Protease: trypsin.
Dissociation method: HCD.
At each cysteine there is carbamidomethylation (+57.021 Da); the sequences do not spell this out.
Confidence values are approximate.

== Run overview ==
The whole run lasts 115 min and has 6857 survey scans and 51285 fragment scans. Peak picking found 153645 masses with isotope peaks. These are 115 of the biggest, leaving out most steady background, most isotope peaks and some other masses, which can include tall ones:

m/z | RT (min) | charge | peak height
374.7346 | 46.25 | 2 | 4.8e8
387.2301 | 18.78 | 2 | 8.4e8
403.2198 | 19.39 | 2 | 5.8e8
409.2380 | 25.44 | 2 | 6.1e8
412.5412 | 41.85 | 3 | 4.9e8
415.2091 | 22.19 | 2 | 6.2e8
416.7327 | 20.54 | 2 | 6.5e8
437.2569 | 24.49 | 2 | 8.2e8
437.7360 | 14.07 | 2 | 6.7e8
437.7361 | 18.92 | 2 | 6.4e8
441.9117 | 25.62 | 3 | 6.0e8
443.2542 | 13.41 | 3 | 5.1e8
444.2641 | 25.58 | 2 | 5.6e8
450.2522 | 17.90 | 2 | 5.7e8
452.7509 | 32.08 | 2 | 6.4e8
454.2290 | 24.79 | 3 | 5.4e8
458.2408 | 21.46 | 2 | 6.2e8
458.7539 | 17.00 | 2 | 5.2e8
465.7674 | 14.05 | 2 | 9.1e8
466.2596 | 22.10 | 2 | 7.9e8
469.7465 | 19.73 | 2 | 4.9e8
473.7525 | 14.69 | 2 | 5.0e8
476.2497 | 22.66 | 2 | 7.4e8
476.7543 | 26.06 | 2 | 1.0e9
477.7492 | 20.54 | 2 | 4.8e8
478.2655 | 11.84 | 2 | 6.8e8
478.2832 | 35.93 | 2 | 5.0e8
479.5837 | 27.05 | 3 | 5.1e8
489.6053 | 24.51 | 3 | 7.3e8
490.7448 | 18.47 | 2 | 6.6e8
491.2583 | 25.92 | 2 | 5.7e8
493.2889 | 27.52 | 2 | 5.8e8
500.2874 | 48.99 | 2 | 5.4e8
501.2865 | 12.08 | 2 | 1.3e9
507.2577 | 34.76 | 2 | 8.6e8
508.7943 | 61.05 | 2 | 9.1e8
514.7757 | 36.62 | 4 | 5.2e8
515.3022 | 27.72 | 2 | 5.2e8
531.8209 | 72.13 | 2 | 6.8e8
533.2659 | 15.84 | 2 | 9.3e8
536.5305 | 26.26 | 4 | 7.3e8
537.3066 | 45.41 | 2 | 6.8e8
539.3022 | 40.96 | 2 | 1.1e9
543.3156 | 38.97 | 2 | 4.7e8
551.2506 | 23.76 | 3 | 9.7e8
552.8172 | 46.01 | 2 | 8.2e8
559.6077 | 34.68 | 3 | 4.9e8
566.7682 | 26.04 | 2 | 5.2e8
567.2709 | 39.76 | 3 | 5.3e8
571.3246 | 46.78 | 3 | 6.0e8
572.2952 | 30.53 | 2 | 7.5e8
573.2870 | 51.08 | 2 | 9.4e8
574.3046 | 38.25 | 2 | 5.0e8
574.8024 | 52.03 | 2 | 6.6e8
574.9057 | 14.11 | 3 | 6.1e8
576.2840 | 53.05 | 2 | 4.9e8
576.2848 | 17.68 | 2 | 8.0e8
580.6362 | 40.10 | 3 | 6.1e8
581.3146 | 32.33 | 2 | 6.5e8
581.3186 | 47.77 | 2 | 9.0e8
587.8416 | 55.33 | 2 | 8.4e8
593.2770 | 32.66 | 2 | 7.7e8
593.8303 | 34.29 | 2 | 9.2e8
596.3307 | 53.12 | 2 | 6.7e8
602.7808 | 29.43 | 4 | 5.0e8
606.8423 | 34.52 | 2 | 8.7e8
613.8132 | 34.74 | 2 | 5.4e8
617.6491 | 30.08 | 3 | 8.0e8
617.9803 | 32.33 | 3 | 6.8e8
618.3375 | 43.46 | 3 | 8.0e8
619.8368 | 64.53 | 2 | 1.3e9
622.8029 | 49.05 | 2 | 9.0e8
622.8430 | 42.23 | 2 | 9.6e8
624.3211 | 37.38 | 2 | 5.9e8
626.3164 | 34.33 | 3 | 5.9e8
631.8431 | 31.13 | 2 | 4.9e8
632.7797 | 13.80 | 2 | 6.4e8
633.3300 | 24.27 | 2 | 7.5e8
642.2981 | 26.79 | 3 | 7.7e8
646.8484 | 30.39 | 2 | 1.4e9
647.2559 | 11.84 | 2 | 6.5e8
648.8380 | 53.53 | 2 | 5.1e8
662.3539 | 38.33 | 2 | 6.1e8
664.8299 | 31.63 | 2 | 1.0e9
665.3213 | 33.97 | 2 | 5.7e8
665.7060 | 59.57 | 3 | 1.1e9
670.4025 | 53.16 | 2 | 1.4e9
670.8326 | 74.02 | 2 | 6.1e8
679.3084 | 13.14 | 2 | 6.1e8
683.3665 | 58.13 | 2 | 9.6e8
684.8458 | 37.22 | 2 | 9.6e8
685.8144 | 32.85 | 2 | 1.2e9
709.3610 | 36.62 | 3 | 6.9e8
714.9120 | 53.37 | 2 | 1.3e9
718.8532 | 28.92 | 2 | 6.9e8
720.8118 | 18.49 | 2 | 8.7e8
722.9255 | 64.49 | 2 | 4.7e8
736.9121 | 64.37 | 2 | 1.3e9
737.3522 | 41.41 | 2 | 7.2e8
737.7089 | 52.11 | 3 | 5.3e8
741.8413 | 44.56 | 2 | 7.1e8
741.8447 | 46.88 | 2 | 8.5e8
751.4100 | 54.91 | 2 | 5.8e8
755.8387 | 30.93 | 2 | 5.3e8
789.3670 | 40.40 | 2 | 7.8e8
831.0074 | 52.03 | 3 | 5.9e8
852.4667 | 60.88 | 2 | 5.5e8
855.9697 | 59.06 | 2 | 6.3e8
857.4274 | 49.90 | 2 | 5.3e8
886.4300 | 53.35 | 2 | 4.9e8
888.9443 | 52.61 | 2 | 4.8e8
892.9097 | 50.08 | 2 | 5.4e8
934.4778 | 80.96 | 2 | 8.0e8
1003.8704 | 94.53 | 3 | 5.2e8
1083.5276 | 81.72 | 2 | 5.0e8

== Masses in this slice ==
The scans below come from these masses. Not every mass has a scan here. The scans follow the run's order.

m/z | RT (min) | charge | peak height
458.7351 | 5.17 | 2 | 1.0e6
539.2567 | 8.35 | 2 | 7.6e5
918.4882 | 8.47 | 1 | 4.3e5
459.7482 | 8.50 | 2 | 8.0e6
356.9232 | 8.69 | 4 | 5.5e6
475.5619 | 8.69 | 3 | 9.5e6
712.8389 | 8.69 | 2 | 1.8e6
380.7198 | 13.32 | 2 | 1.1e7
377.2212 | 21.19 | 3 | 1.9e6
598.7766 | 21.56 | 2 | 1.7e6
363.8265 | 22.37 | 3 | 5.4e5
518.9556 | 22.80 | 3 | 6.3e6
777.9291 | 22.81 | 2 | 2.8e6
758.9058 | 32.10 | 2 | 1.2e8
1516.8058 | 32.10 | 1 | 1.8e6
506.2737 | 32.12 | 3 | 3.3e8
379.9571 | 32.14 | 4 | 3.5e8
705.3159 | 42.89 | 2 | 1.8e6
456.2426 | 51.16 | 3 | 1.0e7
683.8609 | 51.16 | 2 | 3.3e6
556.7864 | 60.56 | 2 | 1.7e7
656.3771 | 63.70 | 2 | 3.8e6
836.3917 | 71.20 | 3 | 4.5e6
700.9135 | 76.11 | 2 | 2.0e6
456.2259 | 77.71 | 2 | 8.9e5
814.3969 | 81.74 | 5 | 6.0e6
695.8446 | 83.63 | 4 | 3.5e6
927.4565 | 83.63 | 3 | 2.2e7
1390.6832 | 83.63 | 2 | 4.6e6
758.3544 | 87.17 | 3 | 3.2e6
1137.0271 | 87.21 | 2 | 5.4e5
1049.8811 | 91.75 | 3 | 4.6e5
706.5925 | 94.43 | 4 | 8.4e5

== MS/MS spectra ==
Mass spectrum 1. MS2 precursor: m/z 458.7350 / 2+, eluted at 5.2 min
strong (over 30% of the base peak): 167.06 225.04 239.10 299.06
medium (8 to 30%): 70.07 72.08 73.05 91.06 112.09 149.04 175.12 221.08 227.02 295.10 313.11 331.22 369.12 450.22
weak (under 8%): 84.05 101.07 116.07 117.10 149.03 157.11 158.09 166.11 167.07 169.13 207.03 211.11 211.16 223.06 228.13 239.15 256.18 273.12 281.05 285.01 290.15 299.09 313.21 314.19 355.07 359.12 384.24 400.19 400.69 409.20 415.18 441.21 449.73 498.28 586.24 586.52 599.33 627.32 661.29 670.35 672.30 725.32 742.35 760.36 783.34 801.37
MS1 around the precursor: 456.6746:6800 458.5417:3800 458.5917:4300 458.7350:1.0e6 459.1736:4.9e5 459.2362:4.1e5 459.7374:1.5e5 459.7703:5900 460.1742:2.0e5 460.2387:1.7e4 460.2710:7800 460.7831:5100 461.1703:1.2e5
Ions assigned: y1+ +R at 175.12; y2+ +D at 290.15; y5+ +QNE at 661.29; y6+ +V at 760.36; b2+ +RV at 256.18; b3+ +Q at 384.24; b4+ +N at 498.28; b5+ +E at 627.32; b6+ +D at 742.35; y1-H2O+ at 157.11; y1-NH3+ at 158.09; y2-NH3+ at 273.12; b2-NH3+ at 239.15; b6-NH3+ at 725.32; a5+ at 599.33; precursor-H2O++ at 449.73; precursor-NH3++ at 450.22; imm(V) at 72.08; imm(E-H2O) at 84.05; imm(Q) at 101.07; imm(R-NH3) at 112.09
Proposed peptide: RVQNEDR [99%]

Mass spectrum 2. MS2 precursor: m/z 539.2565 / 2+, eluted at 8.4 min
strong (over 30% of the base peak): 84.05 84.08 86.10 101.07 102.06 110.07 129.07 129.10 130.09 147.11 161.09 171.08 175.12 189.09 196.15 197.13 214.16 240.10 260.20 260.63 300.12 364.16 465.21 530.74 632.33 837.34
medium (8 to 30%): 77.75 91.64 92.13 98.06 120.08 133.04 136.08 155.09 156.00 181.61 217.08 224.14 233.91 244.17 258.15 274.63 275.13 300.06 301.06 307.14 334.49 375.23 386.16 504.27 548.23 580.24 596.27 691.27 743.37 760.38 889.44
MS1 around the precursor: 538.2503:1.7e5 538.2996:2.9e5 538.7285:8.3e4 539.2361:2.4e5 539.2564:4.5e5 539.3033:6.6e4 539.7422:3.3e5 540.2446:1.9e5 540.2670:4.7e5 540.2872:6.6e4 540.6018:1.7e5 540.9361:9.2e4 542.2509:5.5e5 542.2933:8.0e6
Ions assigned: y1+ +K at 147.11; y2+ +I at 260.20; y3+ +D at 375.23; y4+ +E at 504.27; y5+ +Q at 632.33; y6+ +Q at 760.38; y7+ +E at 889.44; b2+ +TS at 189.09; y1-H2O+ at 129.10; y1-NH3+ at 130.09; y6-NH3+ at 743.37; b2-H2O+ at 171.08; b3-H2O+ at 300.12; a2+ at 161.09; precursor-NH3++ at 530.74; imm(E-H2O) at 84.05; imm(K-NH3) at 84.08; imm(L/I) at 86.10; imm(Q) at 101.07; imm(E) at 102.06
Proposed peptide: TSEQQEDIK [99%]

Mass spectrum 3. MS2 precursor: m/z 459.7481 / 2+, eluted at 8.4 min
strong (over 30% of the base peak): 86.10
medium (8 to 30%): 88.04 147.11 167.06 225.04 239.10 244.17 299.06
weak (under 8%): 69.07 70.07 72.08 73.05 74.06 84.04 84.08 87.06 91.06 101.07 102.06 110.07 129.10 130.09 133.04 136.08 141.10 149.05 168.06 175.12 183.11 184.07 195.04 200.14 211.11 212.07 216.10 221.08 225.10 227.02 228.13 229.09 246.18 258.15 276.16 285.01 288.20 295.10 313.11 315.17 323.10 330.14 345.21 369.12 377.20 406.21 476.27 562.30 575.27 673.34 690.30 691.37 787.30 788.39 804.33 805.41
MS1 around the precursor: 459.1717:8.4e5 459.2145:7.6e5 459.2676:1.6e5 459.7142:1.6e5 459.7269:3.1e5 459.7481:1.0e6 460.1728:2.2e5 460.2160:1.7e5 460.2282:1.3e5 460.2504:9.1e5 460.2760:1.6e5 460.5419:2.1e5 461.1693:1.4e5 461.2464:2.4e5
Ions assigned: y1+ +K at 147.11; y2+ +E at 276.16; y3+ +T at 377.20; y4+ +V at 476.27; y6+ +SQ at 691.37; y7+ +N at 805.41; b2+ +IN at 228.13; b3+ +S at 315.17; y1-H2O+ at 129.10; y1-NH3+ at 130.09; y2-H2O+ at 258.15; b2-NH3+ at 211.11; a2+ at 200.14; internal-SQ at 216.10; internal-NSQ at 330.14; imm(V) at 72.08; imm(T) at 74.06; imm(E-H2O) at 84.04; imm(K-NH3) at 84.08; imm(L/I) at 86.10; imm(N) at 87.06; imm(Q) at 101.07; imm(E) at 102.06
Proposed peptide: INSQVTEK [99%]
Probable second peptide in the scan: INDDDTPK, charge 2, m/z 459.21; its peaks: y2+ at 244.17; y3+ at 345.21; y5+ at 575.27; y6+ at 690.30; y7+ at 804.33

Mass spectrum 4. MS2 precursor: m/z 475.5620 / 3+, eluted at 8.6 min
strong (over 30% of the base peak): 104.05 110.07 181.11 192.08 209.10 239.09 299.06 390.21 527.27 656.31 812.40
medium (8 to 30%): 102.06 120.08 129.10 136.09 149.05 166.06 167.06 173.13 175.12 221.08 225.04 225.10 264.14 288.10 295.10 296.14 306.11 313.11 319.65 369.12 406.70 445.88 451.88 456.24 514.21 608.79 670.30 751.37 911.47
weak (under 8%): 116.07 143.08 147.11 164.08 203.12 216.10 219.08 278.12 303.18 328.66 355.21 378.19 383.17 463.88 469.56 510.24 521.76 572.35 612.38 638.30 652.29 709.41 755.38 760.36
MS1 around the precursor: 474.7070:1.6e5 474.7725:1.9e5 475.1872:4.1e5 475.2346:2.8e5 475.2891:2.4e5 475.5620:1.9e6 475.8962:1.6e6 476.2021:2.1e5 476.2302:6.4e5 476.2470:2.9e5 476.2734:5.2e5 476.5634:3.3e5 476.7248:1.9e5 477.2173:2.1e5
Ions assigned: y1+ +R at 175.12; y2+ +Q at 303.18; y3+ +S at 390.21; y4+ +H at 527.27; y4++ at 264.14; y5+ +E at 656.31; y5++ at 328.66; y6+ +V at 755.38; y6++ at 378.19; y7+ +G at 812.40; y7++ at 406.70; y8+ +V at 911.47; y8++ at 456.24; y9++ +M at 521.76; y11++ +SS at 608.79; y12+++ +H at 451.88; b2+ +AH at 209.10; b3+ +S at 296.14; b4+ +S at 383.17; b5+ +M at 514.21; b7+ +VG at 670.30; y4-NH3+ at 510.24; y5-H2O+ at 638.30; y5-H2O++ at 319.65; b3-H2O+ at 278.12; b7-H2O+ at 652.29; a2+ at 181.11; precursor-H2O+++ at 469.56; internal-SQ at 216.10; internal-SM at 219.08; internal-HS at 225.10; internal-SSM-H2O at 288.10; internal-SSM at 306.11; imm(E) at 102.06; imm(M) at 104.05; imm(H) at 110.07
Proposed peptide: AHSSMVGVEHSQR [99%]

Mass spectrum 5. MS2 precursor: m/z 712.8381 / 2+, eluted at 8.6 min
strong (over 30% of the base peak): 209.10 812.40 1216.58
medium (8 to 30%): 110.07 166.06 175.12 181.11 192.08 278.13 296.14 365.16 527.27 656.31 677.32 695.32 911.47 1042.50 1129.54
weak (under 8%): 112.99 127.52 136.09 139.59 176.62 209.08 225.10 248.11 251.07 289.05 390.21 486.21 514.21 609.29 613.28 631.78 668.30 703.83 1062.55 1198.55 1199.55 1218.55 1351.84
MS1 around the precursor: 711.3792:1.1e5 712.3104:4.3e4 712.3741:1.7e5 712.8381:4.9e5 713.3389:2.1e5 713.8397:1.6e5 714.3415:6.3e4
The same neutral mass as scan 4, at another charge and at about the same time. Recurring here: scan 4's b3+, b5+, y1+, y3+, y4+, y5+, y7+ and y8+.
Ions assigned: y1+ +R at 175.12; y3+ +SQ at 390.21; y4+ +H at 527.27; y5+ +E at 656.31; y7+ +GV at 812.40; y8+ +V at 911.47; y9+ +M at 1042.50; y10+ +S at 1129.54; y11+ +S at 1216.58; y12++ +H at 677.32; b2+ +AH at 209.10; b3+ +S at 296.14; b5+ +SM at 514.21; b6+ +V at 613.28; y11-H2O+ at 1198.55; y11-NH3+ at 1199.55; b3-H2O+ at 278.13; b4-H2O+ at 365.16; a2+ at 181.11; a5+ at 486.21; precursor-H2O++ at 703.83; internal-HS at 225.10; imm(H) at 110.07
Proposed peptide: AHSSMVGVEHSQR [99%]

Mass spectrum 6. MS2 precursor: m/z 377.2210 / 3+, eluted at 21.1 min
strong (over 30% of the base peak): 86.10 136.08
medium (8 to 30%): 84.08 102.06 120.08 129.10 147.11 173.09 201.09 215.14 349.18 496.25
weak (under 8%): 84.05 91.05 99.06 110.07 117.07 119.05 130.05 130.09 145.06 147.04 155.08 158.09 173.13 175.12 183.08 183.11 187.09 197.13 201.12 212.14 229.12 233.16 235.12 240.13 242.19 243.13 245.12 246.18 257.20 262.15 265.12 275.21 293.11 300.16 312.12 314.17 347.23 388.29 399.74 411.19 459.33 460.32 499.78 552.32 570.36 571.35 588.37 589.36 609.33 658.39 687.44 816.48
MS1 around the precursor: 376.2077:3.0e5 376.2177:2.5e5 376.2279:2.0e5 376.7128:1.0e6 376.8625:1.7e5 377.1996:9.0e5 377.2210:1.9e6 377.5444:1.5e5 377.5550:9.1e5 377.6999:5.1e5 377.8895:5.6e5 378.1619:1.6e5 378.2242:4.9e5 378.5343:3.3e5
Ions assigned: y1+ +K at 147.11; y2+ +K at 275.21; y3+ +L at 388.29; y4+ +A at 459.33; y5+ +E at 588.37; y6+ +V at 687.44; y7+ +E at 816.48; b2+ +IE at 243.13; b3+ +A at 314.17; y1-H2O+ at 129.10; y1-NH3+ at 130.09; y2-H2O+ at 257.20; y5-H2O+ at 570.36; y7-H2O++ at 399.74; y9-H2O++ at 499.78; a2+ at 215.14; internal-AEV at 300.16; imm(E-H2O) at 84.05; imm(K-NH3) at 84.08; imm(L/I) at 86.10; imm(E) at 102.06
Proposed peptide: IEAEVEALKK [99%]

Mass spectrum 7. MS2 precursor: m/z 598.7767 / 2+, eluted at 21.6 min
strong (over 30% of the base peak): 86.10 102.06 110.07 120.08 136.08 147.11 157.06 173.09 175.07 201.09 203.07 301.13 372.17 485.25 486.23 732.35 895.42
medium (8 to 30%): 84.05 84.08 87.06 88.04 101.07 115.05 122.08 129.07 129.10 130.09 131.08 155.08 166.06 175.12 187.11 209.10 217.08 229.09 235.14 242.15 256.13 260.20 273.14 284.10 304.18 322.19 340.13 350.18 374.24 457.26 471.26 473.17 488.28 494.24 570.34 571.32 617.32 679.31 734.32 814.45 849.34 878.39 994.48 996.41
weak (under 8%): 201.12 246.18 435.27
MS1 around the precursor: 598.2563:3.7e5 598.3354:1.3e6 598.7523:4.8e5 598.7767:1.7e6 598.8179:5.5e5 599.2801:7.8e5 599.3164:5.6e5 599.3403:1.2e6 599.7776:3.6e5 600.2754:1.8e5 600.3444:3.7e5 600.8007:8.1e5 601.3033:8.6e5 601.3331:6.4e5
Ions assigned: y1+ +K at 147.11; y2+ +L at 260.20; y3+ +N at 374.24; y4+ +N at 488.28; y5+ +E at 617.32; y6+ +D at 732.35; y7+ +Y at 895.42; y8+ +V at 994.48; b2+ +SD at 203.07; y1-H2O+ at 129.10; y1-NH3+ at 130.09; y4-NH3+ at 471.26; y7-NH3+ at 878.39; a2+ at 175.07; internal-DENN at 473.17; imm(E-H2O) at 84.05; imm(K-NH3) at 84.08; imm(L/I) at 86.10; imm(N) at 87.06; imm(D) at 88.04; imm(E) at 102.06; imm(Y) at 136.08
Proposed peptide: SDVYDENNLK [99%]

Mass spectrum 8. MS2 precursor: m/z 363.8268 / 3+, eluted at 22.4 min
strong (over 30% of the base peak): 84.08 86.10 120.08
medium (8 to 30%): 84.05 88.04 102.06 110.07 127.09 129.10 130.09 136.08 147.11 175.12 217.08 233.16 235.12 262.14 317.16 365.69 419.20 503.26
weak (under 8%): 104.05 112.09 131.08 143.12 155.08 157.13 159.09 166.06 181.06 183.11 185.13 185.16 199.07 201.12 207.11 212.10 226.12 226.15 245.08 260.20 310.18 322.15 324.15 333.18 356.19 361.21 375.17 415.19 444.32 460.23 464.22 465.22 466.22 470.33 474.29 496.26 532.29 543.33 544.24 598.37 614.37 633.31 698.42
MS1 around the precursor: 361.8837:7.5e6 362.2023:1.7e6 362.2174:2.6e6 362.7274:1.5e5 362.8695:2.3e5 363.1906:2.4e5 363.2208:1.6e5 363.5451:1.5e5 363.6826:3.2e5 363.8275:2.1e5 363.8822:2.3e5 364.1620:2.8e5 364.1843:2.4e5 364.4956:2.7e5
Ions assigned: y1+ +K at 147.11; y2+ +Y at 310.18; y3+ +W at 496.26; y4+ +H at 633.31; y4++ at 317.16; y5++ +P at 365.69; b2+ +DE at 245.08; y1-H2O+ at 129.10; y1-NH3+ at 130.09; a1+ at 88.04; a2+ at 217.08; imm(E-H2O) at 84.05; imm(K-NH3) at 84.08; imm(E) at 102.06; imm(H) at 110.07; imm(Y) at 136.08; imm(W) at 159.09
Proposed peptide: DEDPHWYK [99%]

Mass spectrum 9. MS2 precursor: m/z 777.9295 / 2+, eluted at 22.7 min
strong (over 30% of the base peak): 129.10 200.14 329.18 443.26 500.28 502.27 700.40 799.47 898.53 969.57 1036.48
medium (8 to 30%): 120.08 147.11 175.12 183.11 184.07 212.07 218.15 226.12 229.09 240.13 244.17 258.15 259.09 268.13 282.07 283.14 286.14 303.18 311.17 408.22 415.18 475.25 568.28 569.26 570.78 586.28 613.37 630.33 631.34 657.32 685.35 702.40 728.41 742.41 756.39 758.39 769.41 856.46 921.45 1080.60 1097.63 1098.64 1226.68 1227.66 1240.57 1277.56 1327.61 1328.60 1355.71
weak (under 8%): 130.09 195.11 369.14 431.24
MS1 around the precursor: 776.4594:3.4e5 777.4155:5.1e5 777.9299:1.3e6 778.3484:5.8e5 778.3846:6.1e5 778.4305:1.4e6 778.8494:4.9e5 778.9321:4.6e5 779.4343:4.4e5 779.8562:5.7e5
Ions assigned: y1+ +K at 147.11; y2+ +A at 218.15; y4+ +PQ at 443.26; y5+ +G at 500.28; y6+ +L at 613.37; y7+ +S at 700.40; y8+ +V at 799.47; y9+ +V at 898.53; y10+ +A at 969.57; y11+ +Q at 1097.63; y12+ +E at 1226.68; y13+ +E at 1355.71; y14++ +K at 742.41; b2+ +AK at 200.14; b3+ +E at 329.18; b5+ +EQ at 586.28; b6+ +A at 657.32; b7+ +V at 756.39; y1-H2O+ at 129.10; y1-NH3+ at 130.09; b2-NH3+ at 183.11; b3-H2O+ at 311.17; b5-H2O+ at 568.28; b5-NH3+ at 569.26; precursor-NH3++ at 769.41; internal-PQ at 226.12; internal-KE-H2O at 240.13; internal-KE at 258.15; internal-EE at 259.09; internal-GPQ at 283.14; y11+ 13C at 1098.64
Proposed peptide: AKEEQAVVSLGPQAK [99%]
Probable second peptide in the scan: NNSGFDYQQAQGAR, charge 2, m/z 778.35; its peaks: y1+ at 175.12; b2+ at 229.09; y3+ at 303.18; y4+ at 431.24; y5+ at 502.27; y6+ at 630.33; y7+ at 758.39; y8+ at 921.45; y9+ at 1036.48; y11+ at 1240.57; y12+ at 1327.61

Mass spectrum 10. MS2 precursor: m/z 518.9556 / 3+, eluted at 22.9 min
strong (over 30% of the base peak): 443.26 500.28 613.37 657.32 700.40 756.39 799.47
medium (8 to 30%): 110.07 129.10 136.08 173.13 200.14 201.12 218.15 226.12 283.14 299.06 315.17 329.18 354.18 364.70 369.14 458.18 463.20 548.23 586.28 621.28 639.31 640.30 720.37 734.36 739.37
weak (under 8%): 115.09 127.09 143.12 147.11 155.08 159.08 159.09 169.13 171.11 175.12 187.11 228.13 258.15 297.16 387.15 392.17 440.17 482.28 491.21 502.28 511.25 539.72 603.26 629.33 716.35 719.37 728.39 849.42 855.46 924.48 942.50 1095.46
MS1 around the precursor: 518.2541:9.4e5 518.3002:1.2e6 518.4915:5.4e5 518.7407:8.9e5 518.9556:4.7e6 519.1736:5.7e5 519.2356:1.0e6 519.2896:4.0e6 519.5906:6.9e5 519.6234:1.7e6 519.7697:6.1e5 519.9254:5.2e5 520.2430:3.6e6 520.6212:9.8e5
Same neutral mass as scan 9, at another charge and at about the same time. Shared peaks include that scan's b7+, y1+, y2+, y4+, y5+, y6+, y7+ and y8+.
Ions assigned: y1+ +K at 147.11; y2+ +A at 218.15; y4+ +PQ at 443.26; y5+ +G at 500.28; y6+ +L at 613.37; y7+ +S at 700.40; y8+ +V at 799.47; b2+ +AK at 200.14; b3+ +E at 329.18; b5+ +EQ at 586.28; b6+ +A at 657.32; b7+ +V at 756.39; b8+ +V at 855.46; b9+ +S at 942.50; y1-H2O+ at 129.10; y2-NH3+ at 201.12; b6-H2O+ at 639.31; b6-NH3+ at 640.30; b7-NH3+ at 739.37; b9-H2O+ at 924.48; a6+ at 629.33; a7+ at 728.39; internal-GP-CO at 127.09; internal-AV-CO at 143.12; internal-GP at 155.08; internal-AV at 171.11; internal-VS at 187.11; internal-PQ at 226.12; internal-KE at 258.15; internal-GPQ at 283.14; internal-PQA at 297.16; internal-GPQA at 354.18; internal-EEQ-H2O at 369.14; internal-EEQ at 387.15
Proposed peptide: AKEEQAVVSLGPQAK [99%]

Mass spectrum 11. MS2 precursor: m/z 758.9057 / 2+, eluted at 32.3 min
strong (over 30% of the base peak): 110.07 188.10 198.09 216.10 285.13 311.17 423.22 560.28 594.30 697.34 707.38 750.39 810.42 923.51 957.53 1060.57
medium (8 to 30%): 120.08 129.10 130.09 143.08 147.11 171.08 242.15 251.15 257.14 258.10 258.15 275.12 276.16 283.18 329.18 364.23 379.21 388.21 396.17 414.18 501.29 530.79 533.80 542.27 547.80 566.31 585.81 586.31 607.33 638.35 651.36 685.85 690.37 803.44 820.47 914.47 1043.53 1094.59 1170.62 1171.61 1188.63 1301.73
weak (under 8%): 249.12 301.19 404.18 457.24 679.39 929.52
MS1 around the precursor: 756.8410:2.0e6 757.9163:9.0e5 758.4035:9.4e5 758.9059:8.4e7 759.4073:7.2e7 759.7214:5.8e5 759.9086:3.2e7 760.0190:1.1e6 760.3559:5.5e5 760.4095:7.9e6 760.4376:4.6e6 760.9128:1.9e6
Ions assigned: y1+ +K at 147.11; y2+ +E at 276.16; y3+ +F at 423.22; y4+ +H at 560.28; y5+ +H at 697.34; y6+ +I at 810.42; y7+ +L at 923.51; y8+ +H at 1060.57; y8++ at 530.79; y9+ +Q at 1188.63; y10++ +I at 651.36; b2+ +NT at 216.10; b3+ +I at 329.18; b4+ +Q at 457.24; b5+ +H at 594.30; b6+ +L at 707.38; b7+ +I at 820.47; b8+ +H at 957.53; b9+ +H at 1094.59; b9++ at 547.80; b11++ +FE at 685.85; y1-H2O+ at 129.10; y1-NH3+ at 130.09; y2-H2O+ at 258.15; y4-H2O+ at 542.27; y9-H2O+ at 1170.62; y9-NH3+ at 1171.61; y9-H2O++ at 585.81; y9-NH3++ at 586.31; b2-H2O+ at 198.09; b3-H2O+ at 311.17; b7-NH3+ at 803.44; a2+ at 188.10; a3+ at 301.19; a5+ at 566.31; a6+ at 679.39; precursor-NH3++ at 750.39; internal-IQ at 242.15; internal-HL at 251.15; internal-HF-CO at 257.14; internal-HH at 275.12; internal-HF at 285.13; internal-HLI at 364.23; internal-IQH at 379.21; internal-IHH at 388.21; internal-HFE-H2O at 396.17; internal-HFE at 414.18; internal-HLIH at 501.29; imm(H) at 110.07; imm(F) at 120.08
Proposed peptide: NTIQHLIHHFEK [99%]

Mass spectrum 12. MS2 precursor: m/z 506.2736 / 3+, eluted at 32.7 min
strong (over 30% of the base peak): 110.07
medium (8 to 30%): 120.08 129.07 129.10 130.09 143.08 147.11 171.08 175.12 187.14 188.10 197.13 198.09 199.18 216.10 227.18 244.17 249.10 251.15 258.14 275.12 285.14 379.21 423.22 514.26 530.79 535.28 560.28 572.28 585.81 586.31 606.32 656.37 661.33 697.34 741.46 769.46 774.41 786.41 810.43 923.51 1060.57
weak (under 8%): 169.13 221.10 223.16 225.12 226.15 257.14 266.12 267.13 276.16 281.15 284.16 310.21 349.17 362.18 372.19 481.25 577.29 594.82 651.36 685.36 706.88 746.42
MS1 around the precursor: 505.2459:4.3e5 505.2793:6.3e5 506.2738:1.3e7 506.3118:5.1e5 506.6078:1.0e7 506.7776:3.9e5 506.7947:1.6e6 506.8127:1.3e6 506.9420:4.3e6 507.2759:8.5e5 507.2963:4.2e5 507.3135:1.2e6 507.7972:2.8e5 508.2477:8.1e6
Same neutral mass as scan 11, at another charge and at about the same time. The peaks in common include that scan's y3+, y4+, y5+, y6+, y7+, y8+, y8++ and y10++.
Ions assigned: y1+ +K at 147.11; y2+ +E at 276.16; y3+ +F at 423.22; y4+ +H at 560.28; y5+ +H at 697.34; y5++ at 349.17; y6+ +I at 810.43; y7+ +L at 923.51; y8+ +H at 1060.57; y8++ at 530.79; y9++ +Q at 594.82; y10++ +I at 651.36; b2+ +NT at 216.10; y1-H2O+ at 129.10; y1-NH3+ at 130.09; y2-H2O+ at 258.14; y9-H2O++ at 585.81; y9-NH3++ at 586.31; b2-H2O+ at 198.09; a2+ at 188.10; internal-LI-CO at 199.18; internal-HL-CO at 223.16; internal-LI at 227.18; internal-HL at 251.15; internal-HF-CO at 257.14; internal-QH at 266.12; internal-HH at 275.12; internal-HF at 285.14; internal-IQH at 379.21; internal-IHHF at 535.28; imm(H) at 110.07; imm(F) at 120.08
Proposed peptide: NTIQHLIHHFEK [99%]

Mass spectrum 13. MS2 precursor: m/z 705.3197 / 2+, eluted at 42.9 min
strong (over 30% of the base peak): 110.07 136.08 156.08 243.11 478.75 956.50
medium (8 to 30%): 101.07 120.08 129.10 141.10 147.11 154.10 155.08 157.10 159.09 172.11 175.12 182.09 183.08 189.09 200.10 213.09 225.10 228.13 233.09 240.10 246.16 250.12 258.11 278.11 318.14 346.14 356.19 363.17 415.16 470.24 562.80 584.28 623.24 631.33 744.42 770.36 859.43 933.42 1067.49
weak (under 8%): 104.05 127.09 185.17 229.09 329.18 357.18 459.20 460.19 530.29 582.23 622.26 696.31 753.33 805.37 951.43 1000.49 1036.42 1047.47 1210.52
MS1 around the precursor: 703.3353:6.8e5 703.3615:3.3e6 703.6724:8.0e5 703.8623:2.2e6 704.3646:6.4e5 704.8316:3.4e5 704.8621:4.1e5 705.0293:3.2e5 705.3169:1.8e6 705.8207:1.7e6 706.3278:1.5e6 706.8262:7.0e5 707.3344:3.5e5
Ions assigned: y1+ +H at 156.08; y2+ +S at 243.11; y3+ +L at 356.19; y4+ +N at 470.24; y5+ +N at 584.28; y6+ +W at 770.36; y7+ +Y at 933.42; y8+ +N at 1047.47; y9+ +Y at 1210.52; b2+ +QA at 200.10; b3+ +Y at 363.17; y2-H2O+ at 225.10; y6-NH3+ at 753.33; b2-H2O+ at 182.09; b2-NH3+ at 183.08; b3-NH3+ at 346.14; b4-H2O+ at 459.20; b4-NH3+ at 460.19; b5-H2O+ at 622.26; b5-NH3+ at 623.24; b8-H2O+ at 1036.42; a1+ at 101.07; a2+ at 172.11; precursor-H2O++ at 696.31; internal-NL at 228.13; internal-NN at 229.09; internal-YN-CO at 250.12; internal-YN at 278.11; imm(H) at 110.07; imm(Y) at 136.08; imm(W) at 159.09
Proposed peptide: QAYNYWNNLSH [99%]

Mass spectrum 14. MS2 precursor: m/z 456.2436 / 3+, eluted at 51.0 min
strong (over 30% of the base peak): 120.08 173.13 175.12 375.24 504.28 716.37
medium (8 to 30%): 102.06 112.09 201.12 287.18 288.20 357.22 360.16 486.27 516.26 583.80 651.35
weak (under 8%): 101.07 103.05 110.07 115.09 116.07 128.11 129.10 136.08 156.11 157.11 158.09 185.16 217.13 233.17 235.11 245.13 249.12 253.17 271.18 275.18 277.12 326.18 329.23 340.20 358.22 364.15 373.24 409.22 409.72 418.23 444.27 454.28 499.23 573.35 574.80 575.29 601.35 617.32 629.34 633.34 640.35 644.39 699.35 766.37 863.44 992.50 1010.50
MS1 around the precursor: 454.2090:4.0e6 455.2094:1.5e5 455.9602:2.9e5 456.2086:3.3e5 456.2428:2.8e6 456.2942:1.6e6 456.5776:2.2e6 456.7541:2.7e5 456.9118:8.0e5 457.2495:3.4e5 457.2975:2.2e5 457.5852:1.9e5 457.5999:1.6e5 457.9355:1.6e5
Ions assigned: y1+ +R at 175.12; y2+ +I at 288.20; y3+ +S at 375.24; y4+ +E at 504.28; y5+ +F at 651.35; y5++ at 326.18; y6+ +D at 766.37; y8+ +PF at 1010.50; y9++ +R at 583.80; y10++ +L at 640.35; b2+ +SL at 201.12; b3+ +R at 357.22; b4+ +P at 454.28; b5+ +F at 601.35; b6+ +D at 716.37; b7+ +F at 863.44; y1-H2O+ at 157.11; y1-NH3+ at 158.09; y2-NH3+ at 271.18; y4-H2O+ at 486.27; y5-H2O+ at 633.34; y9-H2O++ at 574.80; y9-NH3++ at 575.29; b3-NH3+ at 340.20; b6-NH3+ at 699.35; a2+ at 173.13; a3+ at 329.23; a5+ at 573.35; internal-PF-CO at 217.13; internal-PF at 245.13; internal-FE-CO at 249.12; internal-FE at 277.12; internal-PFD at 360.16; internal-FES at 364.15; internal-RPFD at 516.26; imm(E) at 102.06; imm(R-NH3) at 112.09; imm(F) at 120.08
Proposed peptide: SLRPFDFESIR [99%]

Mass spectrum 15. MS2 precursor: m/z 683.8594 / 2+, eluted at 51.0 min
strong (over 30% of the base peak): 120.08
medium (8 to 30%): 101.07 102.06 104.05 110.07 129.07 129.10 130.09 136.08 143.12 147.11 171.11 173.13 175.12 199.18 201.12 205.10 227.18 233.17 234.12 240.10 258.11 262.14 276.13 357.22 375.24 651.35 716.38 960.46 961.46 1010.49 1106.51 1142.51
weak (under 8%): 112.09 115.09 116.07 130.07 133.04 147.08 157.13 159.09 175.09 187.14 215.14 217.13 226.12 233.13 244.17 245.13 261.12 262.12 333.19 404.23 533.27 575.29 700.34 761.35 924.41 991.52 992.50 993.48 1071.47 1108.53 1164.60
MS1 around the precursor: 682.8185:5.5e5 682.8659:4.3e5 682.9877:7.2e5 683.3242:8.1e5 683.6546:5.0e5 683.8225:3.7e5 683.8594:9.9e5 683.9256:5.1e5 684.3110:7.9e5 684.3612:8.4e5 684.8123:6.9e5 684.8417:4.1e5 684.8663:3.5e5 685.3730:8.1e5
The same neutral mass as scan 14, in a different charge state and at about the same time. Shared peaks include that scan's b2+, b3+, b6+, y1+, y3+, y5+ and y8+.
Ions assigned: y1+ +R at 175.12; y3+ +SI at 375.24; y5+ +FE at 651.35; y8+ +PFD at 1010.49; b2+ +SL at 201.12; b3+ +R at 357.22; b6+ +PFD at 716.38; y9-NH3++ at 575.29; a2+ at 173.13; imm(E) at 102.06; imm(R-NH3) at 112.09; imm(F) at 120.08
Proposed peptide: SLRPFDFESIR [99%]

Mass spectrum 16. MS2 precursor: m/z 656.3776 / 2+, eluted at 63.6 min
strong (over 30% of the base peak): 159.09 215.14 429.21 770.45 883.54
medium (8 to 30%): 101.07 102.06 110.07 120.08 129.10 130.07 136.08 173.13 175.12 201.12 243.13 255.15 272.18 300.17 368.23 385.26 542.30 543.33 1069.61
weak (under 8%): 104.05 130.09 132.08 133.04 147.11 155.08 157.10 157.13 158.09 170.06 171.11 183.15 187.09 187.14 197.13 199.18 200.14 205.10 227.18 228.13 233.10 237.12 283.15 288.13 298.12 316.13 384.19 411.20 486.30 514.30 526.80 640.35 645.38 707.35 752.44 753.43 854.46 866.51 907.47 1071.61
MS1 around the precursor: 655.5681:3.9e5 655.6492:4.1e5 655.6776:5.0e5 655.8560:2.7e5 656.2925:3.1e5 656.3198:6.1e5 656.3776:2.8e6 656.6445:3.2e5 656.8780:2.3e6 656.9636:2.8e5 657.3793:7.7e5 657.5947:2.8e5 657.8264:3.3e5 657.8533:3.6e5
Ions assigned: y1+ +R at 175.12; y3+ +PL at 385.26; y4+ +T at 486.30; y5+ +G at 543.33; y7+ +LN at 770.45; y8+ +L at 883.54; y9+ +W at 1069.61; b2+ +LE at 243.13; b3+ +W at 429.21; b4+ +L at 542.30; y1-NH3+ at 158.09; y3-NH3+ at 368.23; y6-NH3+ at 640.35; y7-H2O+ at 752.44; y7-NH3+ at 753.43; y8-NH3+ at 866.51; y9-NH3++ at 526.80; b3-H2O+ at 411.20; a2+ at 215.14; a4+ at 514.30; internal-LL-CO at 199.18; internal-LL at 227.18; internal-LN at 228.13; internal-WL-CO at 272.18; internal-EW-CO at 288.13; internal-EW-H2O at 298.12; internal-WL at 300.17; internal-EW at 316.13; imm(E) at 102.06; imm(W) at 159.09
Proposed peptide: LEWLLNGTPLR [99%]

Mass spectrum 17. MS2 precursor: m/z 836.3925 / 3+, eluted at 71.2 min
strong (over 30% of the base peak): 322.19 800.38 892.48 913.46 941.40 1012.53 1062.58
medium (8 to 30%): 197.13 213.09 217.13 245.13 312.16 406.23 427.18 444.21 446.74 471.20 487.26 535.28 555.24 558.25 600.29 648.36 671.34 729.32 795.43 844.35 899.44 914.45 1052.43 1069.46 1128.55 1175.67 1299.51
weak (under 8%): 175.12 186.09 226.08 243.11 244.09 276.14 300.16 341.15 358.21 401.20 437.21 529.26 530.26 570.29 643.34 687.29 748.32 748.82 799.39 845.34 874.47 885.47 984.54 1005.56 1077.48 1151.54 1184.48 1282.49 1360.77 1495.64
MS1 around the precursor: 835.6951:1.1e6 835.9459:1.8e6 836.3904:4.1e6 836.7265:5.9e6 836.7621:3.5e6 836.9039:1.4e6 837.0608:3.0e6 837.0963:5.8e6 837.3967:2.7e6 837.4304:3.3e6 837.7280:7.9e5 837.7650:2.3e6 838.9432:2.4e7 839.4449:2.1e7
Ions assigned: y1+ +R at 175.12; y2+ +F at 322.19; y3+ +D at 437.21; y5+ +EY at 729.32; y6+ +D at 844.35; y7+ +P at 941.40; y7++ at 471.20; y8+ +Q at 1069.46; y9+ +D at 1184.48; y10+ +D at 1299.51; y12+ +PV at 1495.64; y12++ at 748.32; b4+ at 558.25; b5+ +L at 671.34; b6+ +E at 800.38; b7+ +L at 913.46; b8+ +V at 1012.53; y8-NH3+ at 1052.43; y10-NH3+ at 1282.49; a4+ at 530.26; a7+ at 885.47; a8+ at 984.54; internal-VP at 197.13; internal-PD at 213.09; internal-DQ at 244.09; internal-PVD at 312.16; internal-DQP at 341.15; internal-PVDD at 427.18; internal-PVDDQ at 555.24; y12++ 13C at 748.82
Proposed peptide: LCFHLELVPVDDQPDEYDFR [99%]
Probable second peptide in the scan: AVETQAAQDYAGQLGIPFLETSAK, charge 3, m/z 836.76; its peaks: b3+ at 300.16; b4+ at 401.20; y4+ at 406.23; b5+ at 529.26; y6+ at 648.36; y7+ at 795.43; b8+ at 799.39; y8+ at 892.48; y9+ at 1005.56; y10+ at 1062.58; b10+ at 1077.48; y11+ at 1175.67

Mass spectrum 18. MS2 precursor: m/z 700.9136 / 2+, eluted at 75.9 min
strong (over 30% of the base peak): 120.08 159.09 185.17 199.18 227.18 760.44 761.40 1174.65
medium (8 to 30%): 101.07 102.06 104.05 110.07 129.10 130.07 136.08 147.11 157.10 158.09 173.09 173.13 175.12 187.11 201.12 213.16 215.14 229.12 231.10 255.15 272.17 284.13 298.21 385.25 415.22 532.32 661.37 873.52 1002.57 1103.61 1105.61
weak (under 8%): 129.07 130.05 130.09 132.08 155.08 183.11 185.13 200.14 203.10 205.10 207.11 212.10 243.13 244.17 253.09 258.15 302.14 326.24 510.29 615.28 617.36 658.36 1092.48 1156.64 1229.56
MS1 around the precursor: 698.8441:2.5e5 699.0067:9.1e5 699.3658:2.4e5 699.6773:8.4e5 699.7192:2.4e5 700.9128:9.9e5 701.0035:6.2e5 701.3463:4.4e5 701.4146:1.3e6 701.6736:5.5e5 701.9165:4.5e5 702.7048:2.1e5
Ions assigned: y1+ +R at 175.12; y2+ +P at 272.17; y3+ +L at 385.25; y4+ +F at 532.32; y5+ +E at 661.37; y6+ +V at 760.44; y7+ +I at 873.52; y8+ +E at 1002.57; y9+ +T at 1103.61; y10+ +A at 1174.65; b2+ +LI at 227.18; b3+ +A at 298.21; y1-NH3+ at 158.09; y2-NH3+ at 255.15; y10-H2O+ at 1156.64; b5-H2O+ at 510.29; a2+ at 199.18; internal-AT-H2O at 155.08; internal-AT at 173.09; internal-IA at 185.13; internal-IV-CO at 185.17; internal-VE-CO at 201.12; internal-TE-CO at 203.10; internal-IV at 213.16; internal-EI-CO at 215.14; internal-VE at 229.12; internal-TE at 231.10; internal-EI at 243.13; internal-ATE-H2O at 284.13; internal-ATE at 302.14; internal-IATE at 415.22; imm(E) at 102.06; imm(F) at 120.08
Proposed peptide: LIATEIVEFLPR [99%]

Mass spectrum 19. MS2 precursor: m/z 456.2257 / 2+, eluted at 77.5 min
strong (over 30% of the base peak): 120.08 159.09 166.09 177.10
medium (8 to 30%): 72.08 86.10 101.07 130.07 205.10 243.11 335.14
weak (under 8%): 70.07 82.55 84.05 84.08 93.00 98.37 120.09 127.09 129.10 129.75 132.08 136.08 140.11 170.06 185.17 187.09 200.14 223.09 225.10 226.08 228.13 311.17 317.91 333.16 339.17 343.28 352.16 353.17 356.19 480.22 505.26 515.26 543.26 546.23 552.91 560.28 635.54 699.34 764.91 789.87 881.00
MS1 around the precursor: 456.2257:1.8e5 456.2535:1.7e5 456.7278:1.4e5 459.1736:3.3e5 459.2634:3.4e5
Ions assigned: y1+ +F at 166.09; y2+ +W at 352.16; b2+ +GF at 205.10; b3+ +Q at 333.16; b5+ +NL at 560.28; b2-H2O+ at 187.09; b5-NH3+ at 543.26; a2+ at 177.10; internal-NL-CO at 200.14; internal-NL at 228.13; internal-QN at 243.11; internal-QNL at 356.19; imm(Q-NH3) at 84.05; imm(L/I) at 86.10; imm(Q) at 101.07; imm(F) at 120.08; imm(W) at 159.09
Proposed peptide: GFQNLWF [80%]

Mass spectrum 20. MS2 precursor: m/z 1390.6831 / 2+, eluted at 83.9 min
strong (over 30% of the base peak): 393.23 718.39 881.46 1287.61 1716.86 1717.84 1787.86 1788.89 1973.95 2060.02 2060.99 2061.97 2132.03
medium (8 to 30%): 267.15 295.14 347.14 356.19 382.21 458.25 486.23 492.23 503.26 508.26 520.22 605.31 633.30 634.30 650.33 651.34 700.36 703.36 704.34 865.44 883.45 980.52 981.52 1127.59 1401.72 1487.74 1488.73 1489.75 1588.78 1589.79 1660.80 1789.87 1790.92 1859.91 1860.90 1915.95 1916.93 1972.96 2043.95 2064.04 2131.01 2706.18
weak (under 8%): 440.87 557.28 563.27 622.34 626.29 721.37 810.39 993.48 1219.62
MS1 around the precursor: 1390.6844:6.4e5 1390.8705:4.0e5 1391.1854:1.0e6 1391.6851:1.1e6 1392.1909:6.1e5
Ions assigned: y3+ +FAR at 393.23; y4+ +D at 508.26; y6+ +PL at 718.39; y7+ +Y at 881.46; y8+ +V at 980.52; y9+ +F at 1127.59; y10+ +C at 1287.61; y12+ +SL at 1487.74; y13+ +T at 1588.78; y15+ +GA at 1716.86; y16+ +A at 1787.86; y18+ +GA at 1915.95; y19+ +G at 1972.96; y20+ +S at 2060.02; y21+ +A at 2131.01; b2+ +FF at 295.14; b6+ at 650.33; b7+ +A at 721.37; b11+ at 993.48; b5-NH3+ at 520.22; b6-NH3+ at 633.30; b7-H2O+ at 703.36; b7-NH3+ at 704.34; a2+ at 267.15; a6+ at 622.34; internal-AGNL at 356.19; y13+ 13C at 1589.79; y19+ 13C at 1973.95
Proposed peptide: FFAGNLASGGAAGATSLCFVYPLDFAR [99%]

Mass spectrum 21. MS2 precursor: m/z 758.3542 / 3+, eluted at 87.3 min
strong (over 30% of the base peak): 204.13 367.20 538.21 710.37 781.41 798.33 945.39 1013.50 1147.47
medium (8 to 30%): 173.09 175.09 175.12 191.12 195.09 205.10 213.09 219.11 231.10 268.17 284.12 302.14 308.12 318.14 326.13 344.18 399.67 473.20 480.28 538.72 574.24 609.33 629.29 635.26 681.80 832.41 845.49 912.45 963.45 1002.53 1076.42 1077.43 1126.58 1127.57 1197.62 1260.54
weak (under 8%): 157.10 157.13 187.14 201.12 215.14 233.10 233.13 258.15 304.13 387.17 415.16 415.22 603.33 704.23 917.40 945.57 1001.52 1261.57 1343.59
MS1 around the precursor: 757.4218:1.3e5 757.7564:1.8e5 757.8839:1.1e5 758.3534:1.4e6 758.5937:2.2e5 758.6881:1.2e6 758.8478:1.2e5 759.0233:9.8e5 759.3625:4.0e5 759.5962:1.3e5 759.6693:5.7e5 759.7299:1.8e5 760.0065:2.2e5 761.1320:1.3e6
Ions assigned: y2+ +GK at 204.13; y3+ +Y at 367.20; y4+ +L at 480.28; y5+ +E at 609.33; y6+ +T at 710.37; y7+ +A at 781.41; y8+ +M at 912.45; y9+ +T at 1013.50; y10+ +L at 1126.58; y11+ +A at 1197.62; b2+ +HG at 195.09; b3+ +M at 326.13; b5+ +PD at 538.21; b6+ +P at 635.26; b6++ at 318.14; b7+ +Y at 798.33; b7++ at 399.67; b8+ +F at 945.39; b8++ at 473.20; b9++ +M at 538.72; b10+ +A at 1147.47; b10++ at 574.24; b3-H2O+ at 308.12; b12-H2O+ at 1343.59; a8+ at 917.40; internal-AT at 173.09; internal-LT-CO at 187.14; internal-TM-CO at 205.10; internal-PD at 213.09; internal-LT at 215.14; internal-TE at 231.10; internal-TM at 233.10; internal-ATE-H2O at 284.12; internal-ATE at 302.14; internal-TMA at 304.13; internal-TEL at 344.18; internal-ATEL at 415.22
Proposed peptide: HGMPDPYFMALTMATELYGK [99%]

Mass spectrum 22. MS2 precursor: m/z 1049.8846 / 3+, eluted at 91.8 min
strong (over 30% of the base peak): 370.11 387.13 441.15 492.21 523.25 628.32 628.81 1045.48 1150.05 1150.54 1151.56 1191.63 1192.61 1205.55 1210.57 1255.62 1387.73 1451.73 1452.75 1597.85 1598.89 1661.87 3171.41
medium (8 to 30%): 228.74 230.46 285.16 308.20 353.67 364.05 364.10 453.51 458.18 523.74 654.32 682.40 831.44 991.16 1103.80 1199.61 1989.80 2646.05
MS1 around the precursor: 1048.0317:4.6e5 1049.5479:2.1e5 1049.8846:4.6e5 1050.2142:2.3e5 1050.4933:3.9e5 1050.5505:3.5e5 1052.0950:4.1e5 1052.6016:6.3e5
Ions assigned: y6+ at 654.32; y9+ +PM[+15.9949]F at 1045.48; y9++ at 523.25; y11+ +PL at 1255.62; y13+ +PV at 1451.73; y15+ +PI at 1661.87; y15++ at 831.44; b4+ at 492.21; y13-CH4SO+ at 1387.73; internal-VGQ at 285.16; internal-PIP at 308.20
Proposed peptide: FTNEVDVGQIGINVPIPVPLPM[+15.9949]FSFTGSR [60%]

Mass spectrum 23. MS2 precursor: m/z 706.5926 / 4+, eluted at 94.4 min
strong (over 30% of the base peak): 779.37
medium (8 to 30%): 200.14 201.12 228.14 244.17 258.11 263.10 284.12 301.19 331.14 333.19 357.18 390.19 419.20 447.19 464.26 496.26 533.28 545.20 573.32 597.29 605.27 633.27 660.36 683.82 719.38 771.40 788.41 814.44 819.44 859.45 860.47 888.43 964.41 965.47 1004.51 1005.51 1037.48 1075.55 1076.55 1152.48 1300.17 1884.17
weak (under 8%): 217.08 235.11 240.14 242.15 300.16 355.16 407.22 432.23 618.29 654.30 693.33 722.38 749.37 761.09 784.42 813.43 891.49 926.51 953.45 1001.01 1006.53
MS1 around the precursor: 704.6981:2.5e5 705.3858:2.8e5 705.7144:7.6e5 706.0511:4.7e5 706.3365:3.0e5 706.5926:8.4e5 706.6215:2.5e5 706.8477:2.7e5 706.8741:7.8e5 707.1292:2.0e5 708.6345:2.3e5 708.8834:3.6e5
Ions assigned: y2+ +WK at 333.19; y3+ +Y at 496.26; y6+ +PAD at 779.37; y6++ at 390.19; y8+ +SV at 965.47; b8+ at 784.42; b3-H2O+ at 240.14; b4-NH3+ at 355.16; b6-NH3+ at 597.29; b7-NH3+ at 654.30; b10-NH3+ at 953.45; internal-GLG at 228.14; internal-PAD at 284.12; internal-LEG at 300.16; internal-NLE at 357.18; internal-PADY at 447.19; internal-NWDE at 545.20; internal-PADYW at 633.27
Proposed peptide: GSINLEGLGEVNWDELMSVPADYWK as its M+1 isotope [60%]

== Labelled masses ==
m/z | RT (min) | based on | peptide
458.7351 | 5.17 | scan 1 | RVQNEDR
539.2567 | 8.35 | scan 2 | TSEQQEDIK
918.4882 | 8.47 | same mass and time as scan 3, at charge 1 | INSQVTEK
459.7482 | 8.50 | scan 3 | INSQVTEK
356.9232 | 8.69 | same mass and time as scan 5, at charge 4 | AHSSMVGVEHSQR
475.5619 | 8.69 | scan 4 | AHSSMVGVEHSQR
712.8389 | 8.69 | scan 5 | AHSSMVGVEHSQR
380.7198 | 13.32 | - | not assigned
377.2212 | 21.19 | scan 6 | IEAEVEALKK
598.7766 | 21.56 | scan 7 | SDVYDENNLK
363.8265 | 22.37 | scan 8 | DEDPHWYK
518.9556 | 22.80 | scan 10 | AKEEQAVVSLGPQAK
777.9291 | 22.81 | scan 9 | AKEEQAVVSLGPQAK
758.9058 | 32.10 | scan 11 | NTIQHLIHHFEK
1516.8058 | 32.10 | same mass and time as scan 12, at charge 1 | NTIQHLIHHFEK
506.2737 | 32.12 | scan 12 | NTIQHLIHHFEK
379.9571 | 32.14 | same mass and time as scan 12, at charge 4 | NTIQHLIHHFEK
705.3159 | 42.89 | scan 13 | QAYNYWNNLSH
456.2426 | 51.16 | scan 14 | SLRPFDFESIR
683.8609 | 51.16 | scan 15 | SLRPFDFESIR
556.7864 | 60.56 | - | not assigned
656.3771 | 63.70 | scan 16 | LEWLLNGTPLR
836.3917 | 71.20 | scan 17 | LCFHLELVPVDDQPDEYDFR
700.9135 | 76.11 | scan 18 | LIATEIVEFLPR
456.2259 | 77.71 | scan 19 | GFQNLWF (uncertain)
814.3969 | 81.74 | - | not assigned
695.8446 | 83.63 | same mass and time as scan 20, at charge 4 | FFAGNLASGGAAGATSLCFVYPLDFAR
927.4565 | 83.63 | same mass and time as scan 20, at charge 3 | FFAGNLASGGAAGATSLCFVYPLDFAR
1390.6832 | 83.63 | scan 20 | FFAGNLASGGAAGATSLCFVYPLDFAR
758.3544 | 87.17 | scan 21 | HGMPDPYFMALTMATELYGK
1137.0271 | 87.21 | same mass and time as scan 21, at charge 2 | HGMPDPYFMALTMATELYGK
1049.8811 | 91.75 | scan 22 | FTNEVDVGQIGINVPIPVPLPM[+15.9949]FSFTGSR (uncertain)
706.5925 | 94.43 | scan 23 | GSINLEGLGEVNWDELMSVPADYWK as its M+1 isotope (uncertain)